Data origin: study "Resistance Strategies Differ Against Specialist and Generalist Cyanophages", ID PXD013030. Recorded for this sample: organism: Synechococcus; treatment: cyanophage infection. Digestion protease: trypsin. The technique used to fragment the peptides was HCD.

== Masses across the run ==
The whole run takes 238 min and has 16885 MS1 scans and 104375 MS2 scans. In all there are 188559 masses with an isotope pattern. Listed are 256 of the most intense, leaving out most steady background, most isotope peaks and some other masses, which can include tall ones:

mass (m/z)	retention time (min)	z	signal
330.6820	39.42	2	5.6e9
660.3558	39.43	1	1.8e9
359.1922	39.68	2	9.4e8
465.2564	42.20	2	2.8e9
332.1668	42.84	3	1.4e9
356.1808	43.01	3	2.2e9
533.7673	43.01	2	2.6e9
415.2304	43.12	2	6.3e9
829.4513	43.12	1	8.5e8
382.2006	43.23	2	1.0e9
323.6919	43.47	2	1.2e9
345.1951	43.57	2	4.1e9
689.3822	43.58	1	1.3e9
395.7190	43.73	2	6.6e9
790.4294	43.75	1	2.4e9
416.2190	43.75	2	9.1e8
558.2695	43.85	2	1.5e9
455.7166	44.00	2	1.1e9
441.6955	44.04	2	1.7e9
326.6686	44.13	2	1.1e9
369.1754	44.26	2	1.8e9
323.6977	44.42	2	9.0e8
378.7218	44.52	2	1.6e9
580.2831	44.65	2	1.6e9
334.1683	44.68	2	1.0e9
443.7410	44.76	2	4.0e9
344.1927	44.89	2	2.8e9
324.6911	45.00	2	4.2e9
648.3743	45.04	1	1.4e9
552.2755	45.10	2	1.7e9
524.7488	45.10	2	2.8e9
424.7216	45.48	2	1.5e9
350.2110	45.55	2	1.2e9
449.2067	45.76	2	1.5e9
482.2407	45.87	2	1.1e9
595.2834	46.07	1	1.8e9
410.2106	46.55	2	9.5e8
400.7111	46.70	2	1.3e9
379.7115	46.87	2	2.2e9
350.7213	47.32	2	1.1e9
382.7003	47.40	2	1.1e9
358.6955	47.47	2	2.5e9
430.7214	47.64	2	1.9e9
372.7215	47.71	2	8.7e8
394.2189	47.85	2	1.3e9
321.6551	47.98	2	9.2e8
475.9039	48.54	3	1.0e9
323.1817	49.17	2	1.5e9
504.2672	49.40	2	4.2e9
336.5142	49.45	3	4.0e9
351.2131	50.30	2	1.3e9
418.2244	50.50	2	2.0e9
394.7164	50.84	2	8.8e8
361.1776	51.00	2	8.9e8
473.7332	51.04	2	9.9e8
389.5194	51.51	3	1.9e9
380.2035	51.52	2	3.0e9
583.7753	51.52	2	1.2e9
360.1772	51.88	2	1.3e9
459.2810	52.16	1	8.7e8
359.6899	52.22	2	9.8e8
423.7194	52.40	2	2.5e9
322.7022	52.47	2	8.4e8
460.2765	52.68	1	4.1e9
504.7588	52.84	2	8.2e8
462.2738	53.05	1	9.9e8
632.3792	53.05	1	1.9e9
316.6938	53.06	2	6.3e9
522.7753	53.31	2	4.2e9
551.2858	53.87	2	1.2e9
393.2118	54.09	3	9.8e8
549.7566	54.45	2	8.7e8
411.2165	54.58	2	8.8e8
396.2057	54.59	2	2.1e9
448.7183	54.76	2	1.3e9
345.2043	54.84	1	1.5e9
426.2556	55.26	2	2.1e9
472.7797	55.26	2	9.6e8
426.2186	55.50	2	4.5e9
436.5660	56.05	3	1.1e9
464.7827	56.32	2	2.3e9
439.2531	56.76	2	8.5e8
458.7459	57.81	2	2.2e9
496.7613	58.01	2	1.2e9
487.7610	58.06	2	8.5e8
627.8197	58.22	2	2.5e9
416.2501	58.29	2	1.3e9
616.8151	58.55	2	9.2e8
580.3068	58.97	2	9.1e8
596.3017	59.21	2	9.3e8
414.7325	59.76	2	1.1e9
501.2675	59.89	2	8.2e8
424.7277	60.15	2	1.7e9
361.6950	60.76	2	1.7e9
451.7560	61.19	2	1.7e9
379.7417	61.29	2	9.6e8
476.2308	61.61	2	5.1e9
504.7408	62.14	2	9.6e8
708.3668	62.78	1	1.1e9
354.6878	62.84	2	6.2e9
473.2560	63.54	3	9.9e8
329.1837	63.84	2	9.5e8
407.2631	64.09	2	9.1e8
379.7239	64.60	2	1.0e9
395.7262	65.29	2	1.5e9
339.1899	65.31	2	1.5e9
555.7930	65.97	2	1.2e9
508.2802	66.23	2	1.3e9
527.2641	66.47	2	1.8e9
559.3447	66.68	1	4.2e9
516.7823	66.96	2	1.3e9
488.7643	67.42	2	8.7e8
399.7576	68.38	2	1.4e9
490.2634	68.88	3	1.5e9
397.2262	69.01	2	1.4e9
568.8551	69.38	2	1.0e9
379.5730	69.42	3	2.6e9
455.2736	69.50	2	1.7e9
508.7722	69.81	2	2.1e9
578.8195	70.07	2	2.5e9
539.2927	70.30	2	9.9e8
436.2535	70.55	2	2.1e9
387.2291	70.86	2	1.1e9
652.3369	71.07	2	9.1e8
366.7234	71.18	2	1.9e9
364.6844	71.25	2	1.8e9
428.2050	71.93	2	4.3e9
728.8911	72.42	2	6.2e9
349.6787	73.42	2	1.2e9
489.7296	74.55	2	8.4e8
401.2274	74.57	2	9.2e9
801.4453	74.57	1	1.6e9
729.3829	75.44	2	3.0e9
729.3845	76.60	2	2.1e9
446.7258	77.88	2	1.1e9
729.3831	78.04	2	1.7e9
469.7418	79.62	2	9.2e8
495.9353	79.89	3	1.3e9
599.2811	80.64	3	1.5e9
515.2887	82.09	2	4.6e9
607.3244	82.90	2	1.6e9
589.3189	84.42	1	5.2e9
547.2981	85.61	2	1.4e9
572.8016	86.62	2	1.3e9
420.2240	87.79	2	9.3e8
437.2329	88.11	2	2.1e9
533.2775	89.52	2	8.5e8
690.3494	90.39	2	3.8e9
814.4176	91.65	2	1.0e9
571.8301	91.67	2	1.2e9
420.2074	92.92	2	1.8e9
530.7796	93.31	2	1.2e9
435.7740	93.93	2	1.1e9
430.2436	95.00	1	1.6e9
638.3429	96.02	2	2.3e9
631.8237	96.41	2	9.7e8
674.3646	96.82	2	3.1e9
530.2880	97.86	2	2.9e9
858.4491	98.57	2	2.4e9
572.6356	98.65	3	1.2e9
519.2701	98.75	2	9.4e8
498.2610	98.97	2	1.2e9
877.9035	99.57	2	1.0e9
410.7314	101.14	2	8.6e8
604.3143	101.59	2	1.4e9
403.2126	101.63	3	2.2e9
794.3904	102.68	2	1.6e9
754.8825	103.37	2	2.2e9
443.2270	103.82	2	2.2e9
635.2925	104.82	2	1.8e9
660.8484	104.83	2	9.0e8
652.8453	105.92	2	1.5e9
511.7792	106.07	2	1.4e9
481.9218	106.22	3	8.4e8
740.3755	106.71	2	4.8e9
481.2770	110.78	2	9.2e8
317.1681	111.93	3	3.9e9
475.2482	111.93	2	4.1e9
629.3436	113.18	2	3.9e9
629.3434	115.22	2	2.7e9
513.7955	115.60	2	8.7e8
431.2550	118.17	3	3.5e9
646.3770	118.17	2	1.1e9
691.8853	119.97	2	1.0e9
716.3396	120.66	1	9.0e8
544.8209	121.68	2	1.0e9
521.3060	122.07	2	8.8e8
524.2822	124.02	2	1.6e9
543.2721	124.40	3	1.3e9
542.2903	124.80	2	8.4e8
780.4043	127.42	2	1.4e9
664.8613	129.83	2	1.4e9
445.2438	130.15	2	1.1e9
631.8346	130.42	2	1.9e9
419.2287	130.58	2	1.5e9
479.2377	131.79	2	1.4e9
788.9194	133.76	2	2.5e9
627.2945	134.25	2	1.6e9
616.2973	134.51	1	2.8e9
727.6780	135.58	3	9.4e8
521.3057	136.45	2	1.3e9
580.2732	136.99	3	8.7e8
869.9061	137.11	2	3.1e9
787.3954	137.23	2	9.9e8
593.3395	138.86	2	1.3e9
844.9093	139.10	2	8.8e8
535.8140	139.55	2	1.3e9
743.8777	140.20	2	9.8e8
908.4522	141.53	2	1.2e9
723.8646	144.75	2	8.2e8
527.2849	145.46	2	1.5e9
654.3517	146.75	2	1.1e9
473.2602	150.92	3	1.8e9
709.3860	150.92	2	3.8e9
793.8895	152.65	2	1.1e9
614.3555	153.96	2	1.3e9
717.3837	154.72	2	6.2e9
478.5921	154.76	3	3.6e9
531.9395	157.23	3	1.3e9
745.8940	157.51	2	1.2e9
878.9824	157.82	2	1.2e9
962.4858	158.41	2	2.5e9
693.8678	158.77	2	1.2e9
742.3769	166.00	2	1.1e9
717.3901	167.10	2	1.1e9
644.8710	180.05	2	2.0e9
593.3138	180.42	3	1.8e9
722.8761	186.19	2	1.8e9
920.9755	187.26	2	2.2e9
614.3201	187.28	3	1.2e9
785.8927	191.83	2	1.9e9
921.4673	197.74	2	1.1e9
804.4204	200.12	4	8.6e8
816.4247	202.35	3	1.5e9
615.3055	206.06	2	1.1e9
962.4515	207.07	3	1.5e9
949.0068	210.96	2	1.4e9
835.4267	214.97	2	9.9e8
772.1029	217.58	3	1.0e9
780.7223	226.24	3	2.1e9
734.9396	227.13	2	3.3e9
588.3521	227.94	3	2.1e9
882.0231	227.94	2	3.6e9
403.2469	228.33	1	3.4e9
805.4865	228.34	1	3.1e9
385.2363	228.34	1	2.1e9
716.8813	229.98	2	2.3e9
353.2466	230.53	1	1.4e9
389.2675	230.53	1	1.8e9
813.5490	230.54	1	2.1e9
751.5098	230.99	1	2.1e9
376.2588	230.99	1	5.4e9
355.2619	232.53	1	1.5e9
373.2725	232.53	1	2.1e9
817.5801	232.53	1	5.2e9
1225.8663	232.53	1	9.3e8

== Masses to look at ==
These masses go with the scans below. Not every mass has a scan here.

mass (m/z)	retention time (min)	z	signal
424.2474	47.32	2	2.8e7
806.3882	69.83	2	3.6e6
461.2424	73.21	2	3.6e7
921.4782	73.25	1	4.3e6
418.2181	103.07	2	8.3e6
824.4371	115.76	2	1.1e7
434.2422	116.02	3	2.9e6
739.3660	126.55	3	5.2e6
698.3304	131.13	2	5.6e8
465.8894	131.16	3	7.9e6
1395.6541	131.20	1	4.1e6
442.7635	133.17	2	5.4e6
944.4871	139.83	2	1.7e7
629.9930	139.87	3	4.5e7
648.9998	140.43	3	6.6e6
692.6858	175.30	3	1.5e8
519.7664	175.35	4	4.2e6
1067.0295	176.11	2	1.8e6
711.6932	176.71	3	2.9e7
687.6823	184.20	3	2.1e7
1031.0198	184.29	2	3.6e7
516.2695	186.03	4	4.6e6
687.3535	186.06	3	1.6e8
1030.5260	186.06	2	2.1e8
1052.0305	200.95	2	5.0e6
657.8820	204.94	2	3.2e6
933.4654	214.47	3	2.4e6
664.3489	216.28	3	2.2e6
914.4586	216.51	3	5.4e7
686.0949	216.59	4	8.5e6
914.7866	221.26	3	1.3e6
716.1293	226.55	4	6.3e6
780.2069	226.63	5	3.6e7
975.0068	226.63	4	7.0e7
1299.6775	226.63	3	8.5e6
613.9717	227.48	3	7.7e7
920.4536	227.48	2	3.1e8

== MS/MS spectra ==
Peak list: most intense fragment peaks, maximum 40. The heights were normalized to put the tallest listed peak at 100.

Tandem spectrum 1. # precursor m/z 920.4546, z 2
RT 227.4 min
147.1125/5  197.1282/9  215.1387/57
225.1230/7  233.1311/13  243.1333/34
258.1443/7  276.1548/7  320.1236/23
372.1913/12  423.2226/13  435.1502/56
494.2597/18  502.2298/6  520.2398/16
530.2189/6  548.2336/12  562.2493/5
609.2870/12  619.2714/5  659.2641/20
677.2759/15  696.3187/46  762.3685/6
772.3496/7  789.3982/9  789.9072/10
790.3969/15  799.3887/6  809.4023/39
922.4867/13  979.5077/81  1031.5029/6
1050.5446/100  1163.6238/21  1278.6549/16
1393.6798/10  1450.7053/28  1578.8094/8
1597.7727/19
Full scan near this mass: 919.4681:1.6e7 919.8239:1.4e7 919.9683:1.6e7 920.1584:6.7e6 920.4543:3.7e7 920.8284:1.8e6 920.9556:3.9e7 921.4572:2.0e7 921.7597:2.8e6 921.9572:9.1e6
Fragment ions:
147.1125  y1
276.1548  y2
423.2226  y3
494.2597  y4
609.2870  y5
696.3187  y6
809.4023  y7
922.4867  y8
979.5077  y9
1050.5446  y10
1163.6238  y11
1278.6549  y12
1393.6798  y13
1450.7053  y14
1597.7727  y15
799.3887  y15++
243.1333  b2
562.2493  b5
677.2759  b6
1031.5029  b10
258.1443  y2-H2O
225.1230  b2-H2O
372.1913  b3-H2O
659.2641  b6-H2O
772.3496  b7-H2O
215.1387  a2
320.1236  int. FGD
435.1502  int. FGDD
Call: EIFGDDIAGLISDAFEK
Certainty: 99%

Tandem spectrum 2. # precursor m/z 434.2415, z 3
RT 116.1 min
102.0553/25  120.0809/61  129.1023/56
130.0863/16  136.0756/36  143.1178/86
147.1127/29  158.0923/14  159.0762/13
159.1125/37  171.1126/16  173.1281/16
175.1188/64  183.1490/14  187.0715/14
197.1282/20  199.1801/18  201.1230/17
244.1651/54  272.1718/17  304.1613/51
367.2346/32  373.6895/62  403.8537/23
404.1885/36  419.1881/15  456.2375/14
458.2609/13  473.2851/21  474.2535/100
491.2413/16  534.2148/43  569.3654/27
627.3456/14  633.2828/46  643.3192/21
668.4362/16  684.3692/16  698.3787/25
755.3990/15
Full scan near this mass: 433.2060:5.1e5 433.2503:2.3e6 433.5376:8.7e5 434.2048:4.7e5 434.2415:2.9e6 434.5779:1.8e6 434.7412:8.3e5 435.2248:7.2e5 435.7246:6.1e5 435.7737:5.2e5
Fragment ions:
175.1188  y1
304.1613  y2
419.1881  y3
534.2148  y4
633.2828  y5
569.3654  b5
668.4362  b6
158.0923  y1-NH3
102.0553  imm E
Call: LKIDVVVDDER
Certainty: 98%

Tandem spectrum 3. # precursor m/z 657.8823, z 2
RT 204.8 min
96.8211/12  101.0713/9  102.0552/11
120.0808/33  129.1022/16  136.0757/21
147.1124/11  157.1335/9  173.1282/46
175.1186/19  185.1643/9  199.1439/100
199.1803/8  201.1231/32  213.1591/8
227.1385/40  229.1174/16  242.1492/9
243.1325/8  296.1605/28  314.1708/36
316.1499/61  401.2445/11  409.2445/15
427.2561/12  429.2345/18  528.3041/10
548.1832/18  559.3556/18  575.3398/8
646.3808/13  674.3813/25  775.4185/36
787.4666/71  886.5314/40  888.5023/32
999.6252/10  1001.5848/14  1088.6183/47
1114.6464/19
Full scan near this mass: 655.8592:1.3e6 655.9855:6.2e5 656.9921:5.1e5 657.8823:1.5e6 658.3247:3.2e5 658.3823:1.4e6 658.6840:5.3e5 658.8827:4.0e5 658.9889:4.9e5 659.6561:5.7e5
Fragment ions:
175.1186  y1
559.3556  y5
674.3813  y6
787.4666  y7
886.5314  y8
999.6252  y9
1114.6464  y10
201.1231  b2
316.1499  b3
429.2345  b4
528.3041  b5
173.1282  a2
Call: SLDLVIDTIVAR
Certainty: 99%

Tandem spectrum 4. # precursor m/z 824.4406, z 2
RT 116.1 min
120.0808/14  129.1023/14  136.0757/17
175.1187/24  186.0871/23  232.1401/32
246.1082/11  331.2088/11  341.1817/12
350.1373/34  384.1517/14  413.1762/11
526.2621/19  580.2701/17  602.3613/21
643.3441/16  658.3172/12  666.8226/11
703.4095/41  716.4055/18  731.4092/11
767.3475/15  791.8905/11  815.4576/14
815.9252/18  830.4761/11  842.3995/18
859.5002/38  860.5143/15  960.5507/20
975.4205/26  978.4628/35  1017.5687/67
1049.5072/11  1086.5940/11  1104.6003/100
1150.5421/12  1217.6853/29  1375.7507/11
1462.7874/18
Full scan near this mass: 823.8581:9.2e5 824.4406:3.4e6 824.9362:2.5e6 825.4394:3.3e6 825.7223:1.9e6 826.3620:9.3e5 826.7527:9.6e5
Fragment ions:
175.1187  y1
232.1401  y2
331.2088  y3
602.3613  y6
703.4095  y7
859.5002  y9
960.5507  y10
1017.5687  y11
1104.6003  y12
1217.6853  y13
1375.7507  y15
1462.7874  y16
186.0871  b2
1086.5940  y12-H2O
413.1762  b5-H2O
526.2621  b6-H2O
815.9252  p-NH3++
246.1082  int. SGT
Call: GQSGTLSGTGVTGTLVGR
Certainty: 99%

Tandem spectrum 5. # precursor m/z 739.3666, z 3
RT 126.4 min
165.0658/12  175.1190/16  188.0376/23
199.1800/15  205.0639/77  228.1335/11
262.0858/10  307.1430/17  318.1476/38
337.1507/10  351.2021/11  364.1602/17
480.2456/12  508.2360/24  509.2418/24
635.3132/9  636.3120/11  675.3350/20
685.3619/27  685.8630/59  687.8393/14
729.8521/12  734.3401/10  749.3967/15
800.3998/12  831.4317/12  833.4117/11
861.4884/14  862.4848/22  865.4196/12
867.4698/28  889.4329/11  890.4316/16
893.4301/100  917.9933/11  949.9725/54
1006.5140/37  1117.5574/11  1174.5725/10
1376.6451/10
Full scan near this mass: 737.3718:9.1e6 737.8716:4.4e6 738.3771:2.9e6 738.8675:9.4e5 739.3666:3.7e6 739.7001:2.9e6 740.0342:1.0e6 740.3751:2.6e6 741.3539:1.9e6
Fragment ions:
307.1430  y2
800.3998  y13++
893.4301  y15++
949.9725  y16++
1006.5140  y17++
205.0639  b2
318.1476  b3
Call: GM[Oxidation]IIGENNRPQDLEINVC[Carbamidomethyl]K
Certainty: 90%

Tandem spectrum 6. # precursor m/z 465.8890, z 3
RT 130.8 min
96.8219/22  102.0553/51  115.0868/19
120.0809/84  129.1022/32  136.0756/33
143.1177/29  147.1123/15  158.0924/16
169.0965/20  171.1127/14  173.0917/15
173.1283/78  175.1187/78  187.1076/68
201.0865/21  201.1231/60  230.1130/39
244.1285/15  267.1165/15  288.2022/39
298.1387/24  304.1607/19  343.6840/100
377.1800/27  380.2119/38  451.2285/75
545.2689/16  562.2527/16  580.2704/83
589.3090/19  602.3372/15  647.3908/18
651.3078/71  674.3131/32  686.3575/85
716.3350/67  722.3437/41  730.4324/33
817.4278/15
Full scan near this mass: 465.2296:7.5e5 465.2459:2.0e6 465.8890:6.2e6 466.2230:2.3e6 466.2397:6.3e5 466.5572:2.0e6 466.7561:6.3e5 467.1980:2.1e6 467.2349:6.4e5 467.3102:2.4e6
Fragment ions:
175.1187  y1
304.1607  y2
451.2285  y3
580.2704  y4
651.3078  y5
722.3437  y6
230.1130  b2
377.1800  b3
545.2689  b5
674.3131  b6
158.0924  y1-NH3
298.1387  int. PAE
102.0553  imm E
120.0809  imm F
Call: TQFPAEAAEFER
Certainty: 99%

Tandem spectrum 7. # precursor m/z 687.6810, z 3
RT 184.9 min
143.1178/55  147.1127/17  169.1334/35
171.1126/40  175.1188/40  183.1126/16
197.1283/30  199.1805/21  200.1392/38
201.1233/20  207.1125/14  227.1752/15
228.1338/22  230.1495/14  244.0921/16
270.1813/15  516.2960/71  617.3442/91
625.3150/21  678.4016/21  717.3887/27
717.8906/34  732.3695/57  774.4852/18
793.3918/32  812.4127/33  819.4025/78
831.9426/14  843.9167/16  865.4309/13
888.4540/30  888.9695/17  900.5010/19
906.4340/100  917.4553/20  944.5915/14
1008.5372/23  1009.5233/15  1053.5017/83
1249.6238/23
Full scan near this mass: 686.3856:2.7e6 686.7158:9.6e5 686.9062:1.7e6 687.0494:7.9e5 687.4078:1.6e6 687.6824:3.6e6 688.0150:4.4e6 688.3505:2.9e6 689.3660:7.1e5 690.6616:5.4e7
Fragment ions:
175.1188  y1
516.2960  y4
617.3442  y5
732.3695  y6
819.4025  y7
906.4340  y8
1053.5017  y9
1249.6238  y11
625.3150  y11++
171.1126  b2
270.1813  b3
812.4127  b8
1008.5372  b10
143.1178  a2
169.1334  int. PV-CO
197.1283  int. PV
200.1392  int. NL-CO
228.1338  int. NL
Call: GIVN[Deamidated]NLAEPVFSSDTPMIR
Certainty: 50%
Lower-ranked matches: GIVNN[Deamidated]LAEPVFSSDTPMIR (45%)
Too few site-determining ions to place the modification firmly.

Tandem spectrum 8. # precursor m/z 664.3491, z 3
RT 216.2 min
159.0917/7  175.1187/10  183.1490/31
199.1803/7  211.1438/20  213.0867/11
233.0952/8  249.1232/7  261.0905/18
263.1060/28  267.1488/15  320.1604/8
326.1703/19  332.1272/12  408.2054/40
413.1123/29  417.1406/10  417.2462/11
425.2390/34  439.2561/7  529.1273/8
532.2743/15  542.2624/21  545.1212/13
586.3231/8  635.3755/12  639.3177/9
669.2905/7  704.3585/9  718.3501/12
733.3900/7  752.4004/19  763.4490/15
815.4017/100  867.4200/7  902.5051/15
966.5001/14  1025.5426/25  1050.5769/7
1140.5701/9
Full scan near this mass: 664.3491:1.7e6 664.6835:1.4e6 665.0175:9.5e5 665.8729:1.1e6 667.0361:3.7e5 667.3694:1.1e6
Fragment ions:
417.2462  y4
532.2743  y5
718.3501  y6
815.4017  y7
408.2054  y7++
1025.5426  y9
1140.5701  y10
261.0905  b2
332.1272  b3
542.2624  b5
639.3177  b6
752.4004  b7
966.5001  b9
233.0952  a2
183.1490  int. PL-CO
211.1438  int. PL
213.0867  int. DP
326.1703  int. DPL
425.2390  int. PLVD
635.3755  int. PLPLVD
159.0917  imm W
Call: MEAPLPLVDPLPWDAQAK
Certainty: 99%

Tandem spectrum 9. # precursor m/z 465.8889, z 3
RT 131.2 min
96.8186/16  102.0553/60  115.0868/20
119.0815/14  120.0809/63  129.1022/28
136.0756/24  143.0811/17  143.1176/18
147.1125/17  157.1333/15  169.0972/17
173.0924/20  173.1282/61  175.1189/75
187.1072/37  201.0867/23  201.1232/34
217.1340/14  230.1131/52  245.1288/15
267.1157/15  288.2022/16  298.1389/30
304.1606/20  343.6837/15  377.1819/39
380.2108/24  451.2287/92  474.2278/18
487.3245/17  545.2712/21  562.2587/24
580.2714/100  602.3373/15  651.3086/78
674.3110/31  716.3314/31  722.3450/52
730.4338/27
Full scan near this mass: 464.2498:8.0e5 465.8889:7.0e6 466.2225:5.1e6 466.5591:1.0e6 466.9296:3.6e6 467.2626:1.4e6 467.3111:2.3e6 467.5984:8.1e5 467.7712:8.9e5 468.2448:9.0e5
The same precursor as scan 6 and at about the same time. Recurring here: that scan's b5, b6, y1, y2, y3, y4, y5 and y6.
Fragment ions:
175.1189  y1
304.1606  y2
451.2287  y3
580.2714  y4
651.3086  y5
722.3450  y6
230.1131  b2
377.1819  b3
545.2712  b5
674.3110  b6
562.2587  y4-H2O
115.0868  int. AA-CO
143.0811  int. AA
169.0972  int. PA
173.0924  int. AE-CO
201.0867  int. AE
217.1340  int. FP-CO
245.1288  int. FP
298.1389  int. PAE
102.0553  imm E
120.0809  imm F
Call: TQFPAEAAEFER
Certainty: 99%

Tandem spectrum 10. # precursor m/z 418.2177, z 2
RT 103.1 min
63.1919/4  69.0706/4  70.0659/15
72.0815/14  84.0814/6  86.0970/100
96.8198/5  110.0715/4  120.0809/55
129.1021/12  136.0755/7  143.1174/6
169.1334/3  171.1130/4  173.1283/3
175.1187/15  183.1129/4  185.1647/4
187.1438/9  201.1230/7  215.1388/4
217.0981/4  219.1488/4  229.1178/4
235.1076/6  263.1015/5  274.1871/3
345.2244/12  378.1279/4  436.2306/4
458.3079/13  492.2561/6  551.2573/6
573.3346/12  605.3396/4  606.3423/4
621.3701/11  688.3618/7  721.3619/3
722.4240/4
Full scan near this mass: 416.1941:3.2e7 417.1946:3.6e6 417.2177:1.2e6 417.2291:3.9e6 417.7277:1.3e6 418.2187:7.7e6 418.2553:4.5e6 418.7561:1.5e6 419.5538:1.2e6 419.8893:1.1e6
Fragment ions:
175.1187  y1
345.2244  y3
458.3079  y4
573.3346  y5
688.3618  y6
263.1015  b2
378.1279  b3
235.1076  a2
143.1174  int. LG-CO
171.1130  int. LG
201.1230  int. DL-CO
229.1178  int. DL
86.0970  imm L/I
120.0809  imm F
Call: FDDLGLR
Certainty: 99%

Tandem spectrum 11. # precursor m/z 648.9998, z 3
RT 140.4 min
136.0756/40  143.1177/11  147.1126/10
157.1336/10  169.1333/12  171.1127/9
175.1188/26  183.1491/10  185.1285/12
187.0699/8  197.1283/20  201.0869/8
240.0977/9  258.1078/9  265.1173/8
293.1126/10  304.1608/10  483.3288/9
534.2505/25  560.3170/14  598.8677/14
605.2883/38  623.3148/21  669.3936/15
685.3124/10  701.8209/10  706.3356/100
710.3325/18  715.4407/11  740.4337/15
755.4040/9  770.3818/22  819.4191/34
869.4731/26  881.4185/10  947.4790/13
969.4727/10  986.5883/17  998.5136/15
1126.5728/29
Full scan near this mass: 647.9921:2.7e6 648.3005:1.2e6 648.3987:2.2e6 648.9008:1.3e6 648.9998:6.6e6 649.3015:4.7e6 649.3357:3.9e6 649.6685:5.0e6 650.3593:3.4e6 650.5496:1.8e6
Fragment ions:
175.1188  y1
304.1608  y2
534.2505  y4
605.2883  y5
706.3356  y6
819.4191  y7
947.4790  y8
483.3288  b4
669.3936  b6
740.4337  b7
869.4731  b8
998.5136  b9
1126.5728  b10
143.1177  int. LG-CO
157.1336  int. AL-CO
171.1127  int. LG
185.1285  int. AL
187.0699  int. GE
201.0869  int. EA
240.0977  int. EQ-H2O
258.1078  int. EQ
Call: K[Carbamidomethyl]ALLGEAEEQITATEER
Certainty: 30%
Lower-ranked matches: [Carbamidomethyl]-KALLGEAEEQITATEER (25%); KALLGE[Carbamidomethyl]AEEQITATEER (10%)
Too few site-determining ions to place the modification firmly.

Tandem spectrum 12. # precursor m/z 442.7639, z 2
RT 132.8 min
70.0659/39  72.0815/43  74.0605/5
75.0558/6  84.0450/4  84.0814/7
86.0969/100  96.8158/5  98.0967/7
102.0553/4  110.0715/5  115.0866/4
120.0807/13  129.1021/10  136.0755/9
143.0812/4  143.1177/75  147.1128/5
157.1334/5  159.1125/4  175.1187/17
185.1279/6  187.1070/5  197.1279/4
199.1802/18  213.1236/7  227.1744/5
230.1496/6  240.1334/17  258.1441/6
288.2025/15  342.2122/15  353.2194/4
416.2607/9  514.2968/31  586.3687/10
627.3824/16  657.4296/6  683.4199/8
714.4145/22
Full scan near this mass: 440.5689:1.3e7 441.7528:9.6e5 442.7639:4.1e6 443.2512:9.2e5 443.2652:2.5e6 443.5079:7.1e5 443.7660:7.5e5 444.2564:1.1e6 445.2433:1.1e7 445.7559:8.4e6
Fragment ions:
175.1187  y1
288.2025  y2
514.2968  y4
627.3824  y5
258.1441  b2
240.1334  b2-H2O
353.2194  b3-H2O
230.1496  a2
70.0659  imm P
84.0450  imm E-H2O
84.0814  imm K-NH3
86.0969  imm L/I
102.0553  imm E
Call: KEIPEIR
Certainty: 95%

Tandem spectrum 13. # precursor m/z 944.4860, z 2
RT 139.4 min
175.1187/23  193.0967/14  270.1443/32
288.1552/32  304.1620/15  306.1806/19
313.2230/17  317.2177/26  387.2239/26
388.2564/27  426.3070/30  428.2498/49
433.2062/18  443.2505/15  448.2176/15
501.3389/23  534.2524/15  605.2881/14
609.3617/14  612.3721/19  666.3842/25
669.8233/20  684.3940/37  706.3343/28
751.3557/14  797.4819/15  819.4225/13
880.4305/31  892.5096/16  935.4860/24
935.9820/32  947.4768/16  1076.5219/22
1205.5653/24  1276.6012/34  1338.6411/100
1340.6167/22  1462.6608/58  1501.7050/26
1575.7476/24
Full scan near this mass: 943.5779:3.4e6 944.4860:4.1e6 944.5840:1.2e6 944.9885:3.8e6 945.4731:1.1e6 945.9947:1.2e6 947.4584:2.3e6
Fragment ions:
175.1187  y1
304.1620  y2
433.2062  y3
534.2524  y4
605.2881  y5
706.3343  y6
819.4225  y7
947.4768  y8
1076.5219  y9
1205.5653  y10
1276.6012  y11
1462.6608  y13
1575.7476  y14
880.4305  y16++
313.2230  b3
426.3070  b4
612.3721  b6
666.3842  b7-NH3
935.4860  p-H2O++
935.9820  p-NH3++
387.2239  int. ITAT
Call: KALLGEAEEQITATEER
Certainty: 99%

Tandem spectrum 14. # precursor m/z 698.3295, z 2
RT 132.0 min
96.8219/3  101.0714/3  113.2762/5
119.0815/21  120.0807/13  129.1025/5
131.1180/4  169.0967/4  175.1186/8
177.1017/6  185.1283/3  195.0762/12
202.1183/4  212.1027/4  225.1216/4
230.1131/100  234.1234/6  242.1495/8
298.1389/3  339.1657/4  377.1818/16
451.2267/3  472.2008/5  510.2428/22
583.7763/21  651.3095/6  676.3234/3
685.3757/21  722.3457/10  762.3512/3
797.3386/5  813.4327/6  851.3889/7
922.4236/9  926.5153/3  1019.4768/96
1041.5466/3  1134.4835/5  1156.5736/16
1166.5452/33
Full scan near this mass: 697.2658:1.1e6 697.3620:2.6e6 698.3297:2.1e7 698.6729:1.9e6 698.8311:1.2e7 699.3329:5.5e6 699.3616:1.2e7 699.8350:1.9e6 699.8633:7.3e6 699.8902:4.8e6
Same neutral mass as scan 9, at another charge. Shared peaks include that scan's b2, b3, y1, y3, y5 and y6.
Fragment ions:
175.1186  y1
451.2267  y3
651.3095  y5
722.3457  y6
851.3889  y7
922.4236  y8
1019.4768  y9
510.2428  y9++
1166.5452  y10
583.7763  y10++
230.1131  b2
377.1818  b3
212.1027  b2-H2O
202.1183  a2
169.0967  int. PA
298.1389  int. PAE
101.0714  imm Q
120.0807  imm F
Call: TQFPAEAAEFER
Certainty: 99%

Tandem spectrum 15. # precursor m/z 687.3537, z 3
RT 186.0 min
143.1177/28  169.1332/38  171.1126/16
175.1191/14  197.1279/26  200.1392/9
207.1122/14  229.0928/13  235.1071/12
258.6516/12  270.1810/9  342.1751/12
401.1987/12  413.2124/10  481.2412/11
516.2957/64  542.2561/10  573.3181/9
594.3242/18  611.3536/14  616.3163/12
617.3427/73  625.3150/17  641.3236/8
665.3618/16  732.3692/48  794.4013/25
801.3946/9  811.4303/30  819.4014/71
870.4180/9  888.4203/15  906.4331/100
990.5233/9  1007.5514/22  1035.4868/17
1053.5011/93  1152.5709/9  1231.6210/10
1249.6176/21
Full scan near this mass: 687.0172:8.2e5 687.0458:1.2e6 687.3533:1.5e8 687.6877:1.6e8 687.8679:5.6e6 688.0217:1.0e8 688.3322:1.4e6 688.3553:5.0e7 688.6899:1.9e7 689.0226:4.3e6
Fragment ions:
175.1191  y1
516.2957  y4
258.6516  y4++
617.3427  y5
732.3692  y6
819.4014  y7
906.4331  y8
1053.5011  y9
1152.5709  y10
1249.6176  y11
625.3150  y11++
171.1126  b2
270.1810  b3
611.3536  b6
811.4303  b8
1007.5514  b10
801.3946  y7-H2O
401.1987  y7-H2O++
888.4203  y8-H2O
1035.4868  y9-H2O
1231.6210  y11-H2O
481.2412  b5-NH3
594.3242  b6-NH3
665.3618  b7-NH3
794.4013  b8-NH3
990.5233  b10-NH3
143.1177  a2
169.1332  int. PV-CO
197.1279  int. PV
207.1122  int. FS-CO
229.0928  int. NN
235.1071  int. FS
342.1751  int. NNL
413.2124  int. NNLA
Call: GIVNNLAEPVFSSDTPMIR
Certainty: 99%

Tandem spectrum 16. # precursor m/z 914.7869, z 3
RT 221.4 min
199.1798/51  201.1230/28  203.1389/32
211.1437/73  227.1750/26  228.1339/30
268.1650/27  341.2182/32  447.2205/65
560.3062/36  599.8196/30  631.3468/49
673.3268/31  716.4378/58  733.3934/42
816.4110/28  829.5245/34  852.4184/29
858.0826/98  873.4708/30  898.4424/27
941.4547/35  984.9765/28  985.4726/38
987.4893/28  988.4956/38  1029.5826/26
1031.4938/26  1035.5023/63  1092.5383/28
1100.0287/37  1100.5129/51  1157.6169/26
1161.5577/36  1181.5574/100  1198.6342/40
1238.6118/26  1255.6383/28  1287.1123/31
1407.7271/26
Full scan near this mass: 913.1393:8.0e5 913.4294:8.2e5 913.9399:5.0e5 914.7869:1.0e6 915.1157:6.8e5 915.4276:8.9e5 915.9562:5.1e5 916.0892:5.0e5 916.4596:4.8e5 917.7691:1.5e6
Fragment ions:
816.4110  y15++
941.4547  y17++
984.9765  y18++
1035.5023  y19++
1100.0287  y20++
1181.5574  y21++
858.0826  y23+++
268.1650  b3
985.4726  y18++ isotope
Call: AVPIYQ[Deamidated]TSSYVFNDAEHGANLFGLK
Certainty: 80%

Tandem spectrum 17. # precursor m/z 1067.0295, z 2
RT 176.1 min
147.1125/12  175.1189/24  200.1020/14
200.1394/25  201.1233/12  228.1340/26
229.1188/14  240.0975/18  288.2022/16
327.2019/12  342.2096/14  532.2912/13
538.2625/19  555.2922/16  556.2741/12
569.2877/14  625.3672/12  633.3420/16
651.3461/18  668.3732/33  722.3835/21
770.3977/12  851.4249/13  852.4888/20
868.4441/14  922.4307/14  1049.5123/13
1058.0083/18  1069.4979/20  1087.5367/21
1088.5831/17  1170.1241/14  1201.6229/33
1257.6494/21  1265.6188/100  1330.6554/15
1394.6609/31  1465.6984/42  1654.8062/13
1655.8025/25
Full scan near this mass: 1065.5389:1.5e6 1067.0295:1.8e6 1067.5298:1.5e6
Fragment ions:
175.1189  y1
288.2022  y2
532.2912  y4
633.3420  y5
922.4307  y8
1069.4979  y9
1265.6188  y11
1394.6609  y12
1465.6984  y13
228.1340  b2
327.2019  b3
555.2922  b5
668.3732  b6
868.4441  b8
1201.6229  y11-CH4SO
1330.6554  y12-CH4SO
538.2625  b5-NH3
651.3461  b6-NH3
722.3835  b7-NH3
851.4249  b8-NH3
200.1394  a2
Call: [Carbamidomethyl]-GIVNNLAEPVFSSDTPM[Oxidation]IR
Certainty: 50%
Lower-ranked matches: [Carbamidomethyl]-GIVNNLAEPVFSSDTP[Oxidation]MIR (5%)
Too few site-determining ions to place the modification firmly.

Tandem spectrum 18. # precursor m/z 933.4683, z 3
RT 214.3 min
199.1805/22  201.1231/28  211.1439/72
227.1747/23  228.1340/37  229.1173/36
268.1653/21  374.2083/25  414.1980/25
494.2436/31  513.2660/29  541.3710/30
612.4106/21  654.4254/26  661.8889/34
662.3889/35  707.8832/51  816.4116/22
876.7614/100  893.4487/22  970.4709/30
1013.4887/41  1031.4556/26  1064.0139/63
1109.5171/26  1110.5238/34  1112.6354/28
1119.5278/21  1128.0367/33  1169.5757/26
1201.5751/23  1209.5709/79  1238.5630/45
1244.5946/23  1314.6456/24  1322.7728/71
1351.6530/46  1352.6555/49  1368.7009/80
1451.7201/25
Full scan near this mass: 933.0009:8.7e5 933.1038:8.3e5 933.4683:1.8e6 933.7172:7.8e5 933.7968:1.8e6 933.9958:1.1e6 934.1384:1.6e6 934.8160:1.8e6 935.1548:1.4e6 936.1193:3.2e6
Fragment ions:
1013.4887  y18++
1064.0139  y19++
1128.0367  y20++
1209.5709  y21++
1314.6456  y23++
876.7614  y23+++
268.1653  b3
1119.5278  y20-NH3++
Call: AVPIYQTSSYVFNDAEH[Carbamidomethyl]GANLFGLK
Certainty: 20%
Lower-ranked matches: AVPIYQTSSYVFNDAE[Carbamidomethyl]HGANLFGLK (5%); AVPIYQTSSYVFND[Carbamidomethyl]AEHGANLFGLK (5%)
Too few site-determining ions to place the modification firmly.

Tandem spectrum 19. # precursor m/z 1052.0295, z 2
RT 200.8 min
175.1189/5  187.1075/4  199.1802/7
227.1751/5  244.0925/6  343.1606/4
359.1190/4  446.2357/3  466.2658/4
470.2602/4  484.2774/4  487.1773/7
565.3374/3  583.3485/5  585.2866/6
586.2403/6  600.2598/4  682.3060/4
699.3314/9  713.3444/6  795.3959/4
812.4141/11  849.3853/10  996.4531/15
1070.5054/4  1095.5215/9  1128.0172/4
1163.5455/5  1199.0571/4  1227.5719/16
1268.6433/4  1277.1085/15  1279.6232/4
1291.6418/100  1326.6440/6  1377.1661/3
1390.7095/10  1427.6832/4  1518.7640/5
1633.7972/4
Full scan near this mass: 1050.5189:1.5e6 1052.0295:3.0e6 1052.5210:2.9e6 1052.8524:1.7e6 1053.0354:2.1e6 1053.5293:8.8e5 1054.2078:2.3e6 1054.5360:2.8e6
Fragment ions: no assignments
Call: unidentified

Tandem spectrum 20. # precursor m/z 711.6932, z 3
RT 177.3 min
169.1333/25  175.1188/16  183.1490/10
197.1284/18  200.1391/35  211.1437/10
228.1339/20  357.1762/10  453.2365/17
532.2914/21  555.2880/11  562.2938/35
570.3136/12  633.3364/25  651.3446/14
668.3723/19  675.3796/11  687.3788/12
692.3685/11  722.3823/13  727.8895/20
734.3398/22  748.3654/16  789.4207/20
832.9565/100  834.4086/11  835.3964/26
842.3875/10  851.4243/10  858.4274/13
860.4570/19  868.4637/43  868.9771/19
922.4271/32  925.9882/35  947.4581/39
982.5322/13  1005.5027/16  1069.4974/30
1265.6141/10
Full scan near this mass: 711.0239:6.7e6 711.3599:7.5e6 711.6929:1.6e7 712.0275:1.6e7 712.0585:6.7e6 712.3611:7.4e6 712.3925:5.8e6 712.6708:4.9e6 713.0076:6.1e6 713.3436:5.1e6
Fragment ions:
175.1188  y1
532.2914  y4
633.3364  y5
748.3654  y6
835.3964  y7
922.4271  y8
1069.4974  y9
1265.6141  y11
228.1339  b2
555.2880  b5
668.3723  b6
858.4274  y8-CH4SO
1005.5027  y9-CH4SO
651.3446  b6-NH3
722.3823  b7-NH3
851.4243  b8-NH3
200.1391  a2
169.1333  int. PV-CO
197.1284  int. PV
Call: [Carbamidomethyl]-GIVNNLAEPVFSSDTPM[Oxidation]IR
Certainty: 60%

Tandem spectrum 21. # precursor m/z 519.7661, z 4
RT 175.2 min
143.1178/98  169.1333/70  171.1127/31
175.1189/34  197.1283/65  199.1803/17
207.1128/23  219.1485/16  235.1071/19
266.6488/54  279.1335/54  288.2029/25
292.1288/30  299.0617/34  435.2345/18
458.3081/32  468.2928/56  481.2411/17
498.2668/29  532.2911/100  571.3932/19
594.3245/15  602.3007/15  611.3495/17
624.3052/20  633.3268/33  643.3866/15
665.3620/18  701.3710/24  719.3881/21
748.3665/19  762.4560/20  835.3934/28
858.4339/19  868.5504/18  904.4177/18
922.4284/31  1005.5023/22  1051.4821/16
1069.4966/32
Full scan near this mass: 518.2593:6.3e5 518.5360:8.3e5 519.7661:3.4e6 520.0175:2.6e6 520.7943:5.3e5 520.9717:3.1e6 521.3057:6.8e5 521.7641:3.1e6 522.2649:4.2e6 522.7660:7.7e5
Relative to scan 15, the neutral mass is about 16.00 Da heavier. The peaks in common include that scan's b2, b6 and y1. Moved by the same mass, divided by the ion's charge: scan 15's y4 to 532.2911, y4++ to 266.6488, y6 to 748.3665, y7 to 835.3934, y8 to 922.4284.
Fragment ions:
175.1189  y1
288.2029  y2
435.2345  y3
532.2911  y4
266.6488  y4++
748.3665  y6
835.3934  y7
922.4284  y8
1069.4966  y9
171.1127  b2
498.2668  b5
611.3495  b6
468.2928  y4-CH4SO
858.4339  y8-CH4SO
904.4177  y8-H2O
1005.5023  y9-CH4SO
1051.4821  y9-H2O
624.3052  y11-H2O++
481.2411  b5-NH3
594.3245  b6-NH3
665.3620  b7-NH3
143.1178  a2
169.1333  int. PV-CO
197.1283  int. PV
207.1128  int. FS-CO
235.1071  int. FS
Call: GIVNNLAEPVFSSDTPM[Oxidation]IR
Certainty: 99%

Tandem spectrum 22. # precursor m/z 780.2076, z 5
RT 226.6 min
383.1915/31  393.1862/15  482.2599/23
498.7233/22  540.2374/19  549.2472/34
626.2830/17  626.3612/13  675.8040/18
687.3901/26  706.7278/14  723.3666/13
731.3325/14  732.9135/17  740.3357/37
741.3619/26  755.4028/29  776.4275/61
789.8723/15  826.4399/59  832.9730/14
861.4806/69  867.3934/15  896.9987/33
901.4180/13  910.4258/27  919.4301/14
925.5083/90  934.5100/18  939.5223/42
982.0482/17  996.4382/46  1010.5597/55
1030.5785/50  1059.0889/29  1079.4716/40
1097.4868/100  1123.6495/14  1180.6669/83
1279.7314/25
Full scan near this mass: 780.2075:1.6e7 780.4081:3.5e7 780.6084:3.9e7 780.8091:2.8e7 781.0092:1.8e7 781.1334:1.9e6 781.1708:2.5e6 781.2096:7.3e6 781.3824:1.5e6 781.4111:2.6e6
Fragment ions:
626.3612  y6
755.4028  y7
826.4399  y8
939.5223  y9
1010.5597  y10
1123.6495  y11
1180.6669  y12
1279.7314  y13
732.9135  y15++
776.4275  y16++
832.9730  y17++
861.4806  y18++
896.9987  y19++
925.5083  y20++
982.0482  y21++
1030.5785  y22++
687.3901  y22+++
1059.0889  y23++
393.1862  b4
867.3934  b8
996.4382  b9
498.7233  b9++
1097.4868  b10
549.2472  b10++
626.2830  b12++
740.3357  b14++
789.8723  b15++
919.4301  b18++
1079.4716  b10-H2O
540.2374  b10-H2O++
731.3325  b14-H2O++
910.4258  b18-H2O++
383.1915  int. PGVE
482.2599  int. PGVEV
Call: TPGHPETFETPGVEVTTGPLGAGISNAVGLAIAESHLAAK
Certainty: 99%

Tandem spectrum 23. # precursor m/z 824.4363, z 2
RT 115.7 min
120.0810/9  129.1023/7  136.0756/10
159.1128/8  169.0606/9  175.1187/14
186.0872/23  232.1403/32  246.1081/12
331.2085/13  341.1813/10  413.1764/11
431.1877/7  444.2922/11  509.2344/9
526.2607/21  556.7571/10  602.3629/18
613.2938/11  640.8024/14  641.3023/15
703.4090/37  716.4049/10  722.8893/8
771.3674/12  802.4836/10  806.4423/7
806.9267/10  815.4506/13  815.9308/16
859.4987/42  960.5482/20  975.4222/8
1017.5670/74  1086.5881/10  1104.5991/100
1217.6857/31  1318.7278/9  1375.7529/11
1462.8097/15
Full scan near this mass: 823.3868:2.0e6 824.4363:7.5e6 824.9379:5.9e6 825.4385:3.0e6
Same precursor as scan 4 and at about the same time. The peaks in common include scan 4's y6, y7, y9, y10, y11, y12, y13 and y15.
Fragment ions:
175.1187  y1
232.1403  y2
331.2085  y3
444.2922  y4
602.3629  y6
703.4090  y7
802.4836  y8
859.4987  y9
960.5482  y10
1017.5670  y11
1104.5991  y12
1217.6857  y13
1318.7278  y14
1375.7529  y15
186.0872  b2
431.1877  b5
1086.5881  y12-H2O
722.8893  y16-H2O++
169.0606  b2-NH3
413.1764  b5-H2O
526.2607  b6-H2O
613.2938  b7-H2O
771.3674  b9-H2O
246.1081  int. SGT
Call: GQSGTLSGTGVTGTLVGR
Certainty: 99%

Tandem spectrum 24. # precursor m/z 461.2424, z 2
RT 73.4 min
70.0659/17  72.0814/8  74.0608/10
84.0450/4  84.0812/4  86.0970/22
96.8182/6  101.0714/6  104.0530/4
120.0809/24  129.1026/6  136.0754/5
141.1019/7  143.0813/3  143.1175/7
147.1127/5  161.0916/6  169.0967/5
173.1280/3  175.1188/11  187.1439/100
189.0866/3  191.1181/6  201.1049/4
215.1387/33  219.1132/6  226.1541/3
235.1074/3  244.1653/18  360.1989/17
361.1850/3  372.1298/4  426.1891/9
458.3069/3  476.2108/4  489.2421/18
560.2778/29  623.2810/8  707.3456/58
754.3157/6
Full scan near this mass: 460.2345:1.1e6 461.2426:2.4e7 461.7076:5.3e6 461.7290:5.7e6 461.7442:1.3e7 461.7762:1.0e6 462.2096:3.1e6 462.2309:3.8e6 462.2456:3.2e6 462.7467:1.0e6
Fragment ions:
175.1188  y1
360.1989  y4
489.2421  y5
560.2778  y6
707.3456  y7
215.1387  b2
74.0608  a1
187.1439  a2
191.1181  int. FA-CO
219.1132  int. FA
84.0450  imm E-H2O
86.0970  imm L/I
120.0809  imm F
Call: TLFAEGGAR
Certainty: 99%

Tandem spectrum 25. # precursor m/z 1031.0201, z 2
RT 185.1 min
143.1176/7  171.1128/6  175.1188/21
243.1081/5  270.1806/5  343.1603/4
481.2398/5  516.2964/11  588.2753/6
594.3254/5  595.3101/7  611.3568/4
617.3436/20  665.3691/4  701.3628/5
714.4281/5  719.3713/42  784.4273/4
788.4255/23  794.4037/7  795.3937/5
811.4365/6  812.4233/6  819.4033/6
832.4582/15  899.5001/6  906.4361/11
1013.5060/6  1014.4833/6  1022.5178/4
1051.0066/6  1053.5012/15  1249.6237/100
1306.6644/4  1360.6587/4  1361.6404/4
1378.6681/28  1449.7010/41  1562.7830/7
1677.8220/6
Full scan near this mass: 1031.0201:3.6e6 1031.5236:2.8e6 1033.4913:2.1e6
Against scan 15, the neutral mass is about 0.99 Da heavier. Shared peaks include that scan's b3, y1, y4, y5, y7, y8, y9 and y11.
Fragment ions:
175.1188  y1
516.2964  y4
617.3436  y5
819.4033  y7
906.4361  y8
1053.5012  y9
1249.6237  y11
1378.6681  y12
1449.7010  y13
1562.7830  y14
1677.8220  y15
171.1128  b2
270.1806  b3
1360.6587  y12-H2O
1361.6404  y12-NH3
481.2398  b5-H2O
594.3254  b6-H2O
595.3101  b6-NH3
794.4037  b8-H2O
795.3937  b8-NH3
143.1176  a2
343.1603  int. NN[Deamidated]L
Call: GIVNN[Deamidated]LAEPVFSSDTPMIR
Certainty: 60%
Lower-ranked matches: GIVN[Deamidated]NLAEPVFSSDTPMIR (40%)
Too few site-determining ions to place the modification firmly.

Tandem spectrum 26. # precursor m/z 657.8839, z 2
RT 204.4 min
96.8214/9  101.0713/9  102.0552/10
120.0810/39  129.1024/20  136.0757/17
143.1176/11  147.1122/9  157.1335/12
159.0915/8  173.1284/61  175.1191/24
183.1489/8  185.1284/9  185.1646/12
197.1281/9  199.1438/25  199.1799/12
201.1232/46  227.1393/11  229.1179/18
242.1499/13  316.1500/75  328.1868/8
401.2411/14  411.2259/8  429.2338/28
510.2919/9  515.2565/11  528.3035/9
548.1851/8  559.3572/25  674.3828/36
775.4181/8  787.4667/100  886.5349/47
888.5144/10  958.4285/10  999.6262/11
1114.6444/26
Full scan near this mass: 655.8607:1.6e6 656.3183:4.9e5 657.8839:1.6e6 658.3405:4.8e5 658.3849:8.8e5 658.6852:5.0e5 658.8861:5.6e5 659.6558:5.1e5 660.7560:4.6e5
Same precursor as scan 3 and at about the same time. Shared peaks include that scan's b5, y1, y5, y6, y7, y8, y9 and y10.
Fragment ions:
175.1191  y1
559.3572  y5
674.3828  y6
787.4667  y7
886.5349  y8
999.6262  y9
1114.6444  y10
201.1232  b2
316.1500  b3
429.2338  b4
528.3035  b5
411.2259  b4-H2O
510.2919  b5-H2O
173.1284  a2
401.2411  a4
229.1179  int. LD
328.1868  int. DLV
Call: SLDLVIDTIVAR
Certainty: 99%

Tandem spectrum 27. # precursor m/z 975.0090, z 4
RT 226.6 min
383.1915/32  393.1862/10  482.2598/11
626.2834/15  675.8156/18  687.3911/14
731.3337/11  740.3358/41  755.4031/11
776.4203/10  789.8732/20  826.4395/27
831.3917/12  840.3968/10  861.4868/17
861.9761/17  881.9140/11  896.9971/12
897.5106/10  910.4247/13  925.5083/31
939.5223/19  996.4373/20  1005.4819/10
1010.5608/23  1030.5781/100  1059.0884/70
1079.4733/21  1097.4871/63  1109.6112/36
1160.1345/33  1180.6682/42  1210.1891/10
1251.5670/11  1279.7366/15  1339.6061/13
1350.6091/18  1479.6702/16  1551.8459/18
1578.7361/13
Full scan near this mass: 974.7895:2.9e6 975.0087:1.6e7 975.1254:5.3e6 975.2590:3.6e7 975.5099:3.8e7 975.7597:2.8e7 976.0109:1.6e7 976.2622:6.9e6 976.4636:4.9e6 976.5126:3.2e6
The same neutral mass as scan 22, in a different charge state and at about the same time. The peaks in common include scan 22's y13, y16++, y18++, y19++, y20++, y22++, y22+++ and y23++.
Fragment ions:
755.4031  y7
826.4395  y8
939.5223  y9
1010.5608  y10
1180.6682  y12
1279.7366  y13
1551.8459  y16
776.4203  y16++
861.4868  y18++
896.9971  y19++
925.5083  y20++
1030.5781  y22++
687.3911  y22+++
1059.0884  y23++
1109.6112  y24++
1160.1345  y25++
393.1862  b4
996.4373  b9
1097.4871  b10
1251.5670  b12
626.2834  b12++
675.8156  b13++
1479.6702  b14
740.3358  b14++
1578.7361  b15
789.8732  b15++
840.3968  b16++
1079.4733  b10-H2O
731.3337  b14-H2O++
831.3917  b16-H2O++
881.9140  b17-H2O++
910.4247  b18-H2O++
383.1915  int. PGVE
482.2598  int. PGVEV
Call: TPGHPETFETPGVEVTTGPLGAGISNAVGLAIAESHLAAK
Certainty: 99%

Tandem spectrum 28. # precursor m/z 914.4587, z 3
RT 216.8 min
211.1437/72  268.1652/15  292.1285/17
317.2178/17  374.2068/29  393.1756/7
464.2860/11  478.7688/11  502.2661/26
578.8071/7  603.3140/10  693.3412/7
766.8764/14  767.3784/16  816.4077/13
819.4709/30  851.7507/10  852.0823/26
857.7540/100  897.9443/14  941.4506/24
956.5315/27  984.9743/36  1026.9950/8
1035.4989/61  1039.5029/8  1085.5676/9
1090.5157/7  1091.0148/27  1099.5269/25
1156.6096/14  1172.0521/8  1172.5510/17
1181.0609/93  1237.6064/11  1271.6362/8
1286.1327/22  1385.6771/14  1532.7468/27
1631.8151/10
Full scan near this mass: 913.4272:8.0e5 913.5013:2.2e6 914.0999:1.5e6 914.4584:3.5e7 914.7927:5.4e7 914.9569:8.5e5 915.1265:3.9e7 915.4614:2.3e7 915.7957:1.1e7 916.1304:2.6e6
Fragment ions:
317.2178  y3
464.2860  y4
819.4709  y8
956.5315  y9
478.7688  y9++
1085.5676  y10
1156.6096  y11
578.8071  y11++
1271.6362  y12
1385.6771  y13
693.3412  y13++
1532.7468  y14
766.8764  y14++
1631.8151  y15
816.4077  y15++
897.9443  y16++
941.4506  y17++
984.9743  y18++
1035.4989  y19++
1099.5269  y20++
1181.0609  y21++
1237.6064  y22++
1286.1327  y23++
857.7540  y23+++
268.1652  b3
1090.5157  y20-H2O++
1091.0148  y20-NH3++
1172.0521  y21-H2O++
1172.5510  y21-NH3++
211.1437  int. PI
292.1285  int. YQ
374.2068  int. PIY
393.1756  int. YQT
502.2661  int. PIYQ
603.3140  int. PIYQT
767.3784  y14++ isotope
Call: AVPIYQTSSYVFNDAEHGANLFGLK
Certainty: 99%

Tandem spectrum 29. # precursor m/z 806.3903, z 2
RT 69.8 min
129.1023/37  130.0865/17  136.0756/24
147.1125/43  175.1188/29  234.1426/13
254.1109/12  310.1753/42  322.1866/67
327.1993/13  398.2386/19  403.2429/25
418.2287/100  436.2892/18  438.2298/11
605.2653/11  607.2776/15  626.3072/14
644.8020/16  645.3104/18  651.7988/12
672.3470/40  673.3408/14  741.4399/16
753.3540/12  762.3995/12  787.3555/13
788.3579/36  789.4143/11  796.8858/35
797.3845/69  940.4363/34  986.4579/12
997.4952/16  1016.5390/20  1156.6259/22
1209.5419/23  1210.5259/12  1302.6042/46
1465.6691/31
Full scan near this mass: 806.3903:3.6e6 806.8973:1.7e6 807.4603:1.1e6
Fragment ions:
147.1125  y1
310.1753  y2
438.2298  y4
626.3072  y6
940.4363  y9
1209.5419  y12
605.2653  y12++
403.2429  b3
672.3470  b6
986.4579  b9
1302.6042  b13
651.7988  b13++
1465.6691  b14
129.1023  y1-H2O
130.0865  y1-NH3
607.2776  b12-H2O++
797.3845  p-H2O++
136.0756  imm Y
Call: VFRPGDANETSGAYK
Certainty: 90%

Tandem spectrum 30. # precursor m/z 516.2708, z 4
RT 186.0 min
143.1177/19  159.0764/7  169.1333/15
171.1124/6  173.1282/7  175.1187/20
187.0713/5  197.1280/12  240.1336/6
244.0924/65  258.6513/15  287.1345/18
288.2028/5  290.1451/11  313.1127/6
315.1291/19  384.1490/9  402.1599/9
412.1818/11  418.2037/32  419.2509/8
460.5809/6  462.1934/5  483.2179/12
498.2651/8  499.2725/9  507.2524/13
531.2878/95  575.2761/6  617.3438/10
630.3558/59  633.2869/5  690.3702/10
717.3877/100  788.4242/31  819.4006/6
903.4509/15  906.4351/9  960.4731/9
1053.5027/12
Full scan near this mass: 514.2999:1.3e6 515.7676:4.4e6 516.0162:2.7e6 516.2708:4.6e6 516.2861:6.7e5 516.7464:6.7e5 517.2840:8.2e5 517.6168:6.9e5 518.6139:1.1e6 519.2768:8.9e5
Fragment ions:
175.1187  y1
288.2028  y2
258.6513  y4++
617.3438  y5
819.4006  y7
906.4351  y8
1053.5027  y9
171.1124  b2
498.2651  b5
499.2725  y4-NH3
143.1177  a2
Call: GIVNNLAEPVFSSDTPMIR as its M+2 isotope
Certainty: 99%

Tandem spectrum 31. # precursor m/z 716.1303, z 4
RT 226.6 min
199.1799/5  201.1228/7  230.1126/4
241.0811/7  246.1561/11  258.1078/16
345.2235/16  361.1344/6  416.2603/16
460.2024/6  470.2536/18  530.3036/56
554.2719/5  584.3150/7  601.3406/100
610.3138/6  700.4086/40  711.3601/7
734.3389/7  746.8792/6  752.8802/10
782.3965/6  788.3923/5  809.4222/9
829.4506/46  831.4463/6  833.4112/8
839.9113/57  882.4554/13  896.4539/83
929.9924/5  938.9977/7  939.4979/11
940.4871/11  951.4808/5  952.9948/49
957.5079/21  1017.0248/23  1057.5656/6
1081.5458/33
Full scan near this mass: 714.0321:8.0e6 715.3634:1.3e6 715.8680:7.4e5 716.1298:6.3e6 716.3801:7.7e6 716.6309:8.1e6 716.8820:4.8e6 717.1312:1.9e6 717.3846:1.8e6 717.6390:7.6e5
Fragment ions:
246.1561  y2
345.2235  y3
416.2603  y4
530.3036  y5
601.3406  y6
700.4086  y7
829.4506  y8
957.5079  y9
361.1344  b4
460.2024  b5
951.4808  b10
711.3601  b14++
746.8792  b15++
782.3965  b16++
839.9113  b17++
896.4539  b18++
952.9948  b19++
1017.0248  b20++
1081.5458  b21++
584.3150  y6-NH3
939.4979  y9-H2O
940.4871  y9-NH3
470.2536  y9-H2O++
230.1126  int. QE-CO
258.1078  int. QE
Call: SSGEVLGAHIYGLHAADLIQEVANAVAR
Certainty: 99%

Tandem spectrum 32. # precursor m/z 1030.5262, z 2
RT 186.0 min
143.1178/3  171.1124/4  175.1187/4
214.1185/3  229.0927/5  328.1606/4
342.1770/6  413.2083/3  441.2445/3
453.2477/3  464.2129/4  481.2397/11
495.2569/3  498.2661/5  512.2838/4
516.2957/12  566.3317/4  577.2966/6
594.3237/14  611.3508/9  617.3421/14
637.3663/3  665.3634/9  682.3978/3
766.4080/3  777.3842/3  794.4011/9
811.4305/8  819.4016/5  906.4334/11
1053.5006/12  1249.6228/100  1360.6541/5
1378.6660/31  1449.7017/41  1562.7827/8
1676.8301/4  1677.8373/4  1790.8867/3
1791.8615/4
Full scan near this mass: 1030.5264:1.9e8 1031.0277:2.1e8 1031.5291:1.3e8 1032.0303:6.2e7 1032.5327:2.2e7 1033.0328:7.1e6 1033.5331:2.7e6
The same neutral mass as scan 15, in a different charge state and at about the same time. Shared peaks include that scan's b8, y1, y4, y5, y7, y8, y9 and y11.
Fragment ions:
175.1187  y1
516.2957  y4
617.3421  y5
819.4016  y7
906.4334  y8
1053.5006  y9
1249.6228  y11
1378.6660  y12
1449.7017  y13
1562.7827  y14
1676.8301  y15
1790.8867  y16
171.1124  b2
498.2661  b5
611.3508  b6
811.4305  b8
1360.6541  y12-H2O
481.2397  b5-NH3
594.3237  b6-NH3
665.3634  b7-NH3
794.4011  b8-NH3
143.1178  a2
214.1185  int. VN
229.0927  int. NN
328.1606  int. VNN
342.1770  int. NNL
441.2445  int. IVNN
1677.8373  y15 isotope
Call: GIVNNLAEPVFSSDTPMIR
Certainty: 99%

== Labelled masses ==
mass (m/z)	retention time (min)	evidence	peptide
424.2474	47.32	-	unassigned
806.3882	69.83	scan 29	VFRPGDANETSGAYK
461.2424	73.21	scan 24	TLFAEGGAR
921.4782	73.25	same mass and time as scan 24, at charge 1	TLFAEGGAR
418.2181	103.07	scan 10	FDDLGLR
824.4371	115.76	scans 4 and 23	GQSGTLSGTGVTGTLVGR
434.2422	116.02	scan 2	LKIDVVVDDER
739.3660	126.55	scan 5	GM[Oxidation]IIGENNRPQDLEINVC[Carbamidomethyl]K
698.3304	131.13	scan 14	TQFPAEAAEFER
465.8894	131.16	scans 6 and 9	TQFPAEAAEFER
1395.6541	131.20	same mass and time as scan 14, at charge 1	TQFPAEAAEFER
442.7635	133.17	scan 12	KEIPEIR
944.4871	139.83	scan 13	KALLGEAEEQITATEER
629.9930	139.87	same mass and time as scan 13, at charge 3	KALLGEAEEQITATEER
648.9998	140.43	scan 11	K[Carbamidomethyl]ALLGEAEEQITATEER (only a guess)
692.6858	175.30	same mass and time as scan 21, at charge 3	GIVNNLAEPVFSSDTPM[Oxidation]IR
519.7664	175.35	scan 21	GIVNNLAEPVFSSDTPM[Oxidation]IR
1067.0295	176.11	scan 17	[Carbamidomethyl]-GIVNNLAEPVFSSDTPM[Oxidation]IR (only a guess)
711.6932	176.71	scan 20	[Carbamidomethyl]-GIVNNLAEPVFSSDTPM[Oxidation]IR (uncertain)
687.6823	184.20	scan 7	GIVN[Deamidated]NLAEPVFSSDTPMIR (site uncertain)
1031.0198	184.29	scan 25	GIVNN[Deamidated]LAEPVFSSDTPMIR (site uncertain)
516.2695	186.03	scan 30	GIVNNLAEPVFSSDTPMIR as its M+2 isotope
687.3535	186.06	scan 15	GIVNNLAEPVFSSDTPMIR
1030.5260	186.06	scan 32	GIVNNLAEPVFSSDTPMIR
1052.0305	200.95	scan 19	unassigned
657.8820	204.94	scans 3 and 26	SLDLVIDTIVAR
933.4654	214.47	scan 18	AVPIYQTSSYVFNDAEH[Carbamidomethyl]GANLFGLK (only a guess)
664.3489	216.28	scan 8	MEAPLPLVDPLPWDAQAK
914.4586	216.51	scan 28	AVPIYQTSSYVFNDAEHGANLFGLK
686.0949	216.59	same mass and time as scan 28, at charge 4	AVPIYQTSSYVFNDAEHGANLFGLK
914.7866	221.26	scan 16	AVPIYQ[Deamidated]TSSYVFNDAEHGANLFGLK (uncertain)
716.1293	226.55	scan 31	SSGEVLGAHIYGLHAADLIQEVANAVAR
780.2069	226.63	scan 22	TPGHPETFETPGVEVTTGPLGAGISNAVGLAIAESHLAAK
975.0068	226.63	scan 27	TPGHPETFETPGVEVTTGPLGAGISNAVGLAIAESHLAAK
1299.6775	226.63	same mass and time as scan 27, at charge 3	TPGHPETFETPGVEVTTGPLGAGISNAVGLAIAESHLAAK
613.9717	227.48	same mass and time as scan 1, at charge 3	EIFGDDIAGLISDAFEK
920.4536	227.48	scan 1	EIFGDDIAGLISDAFEK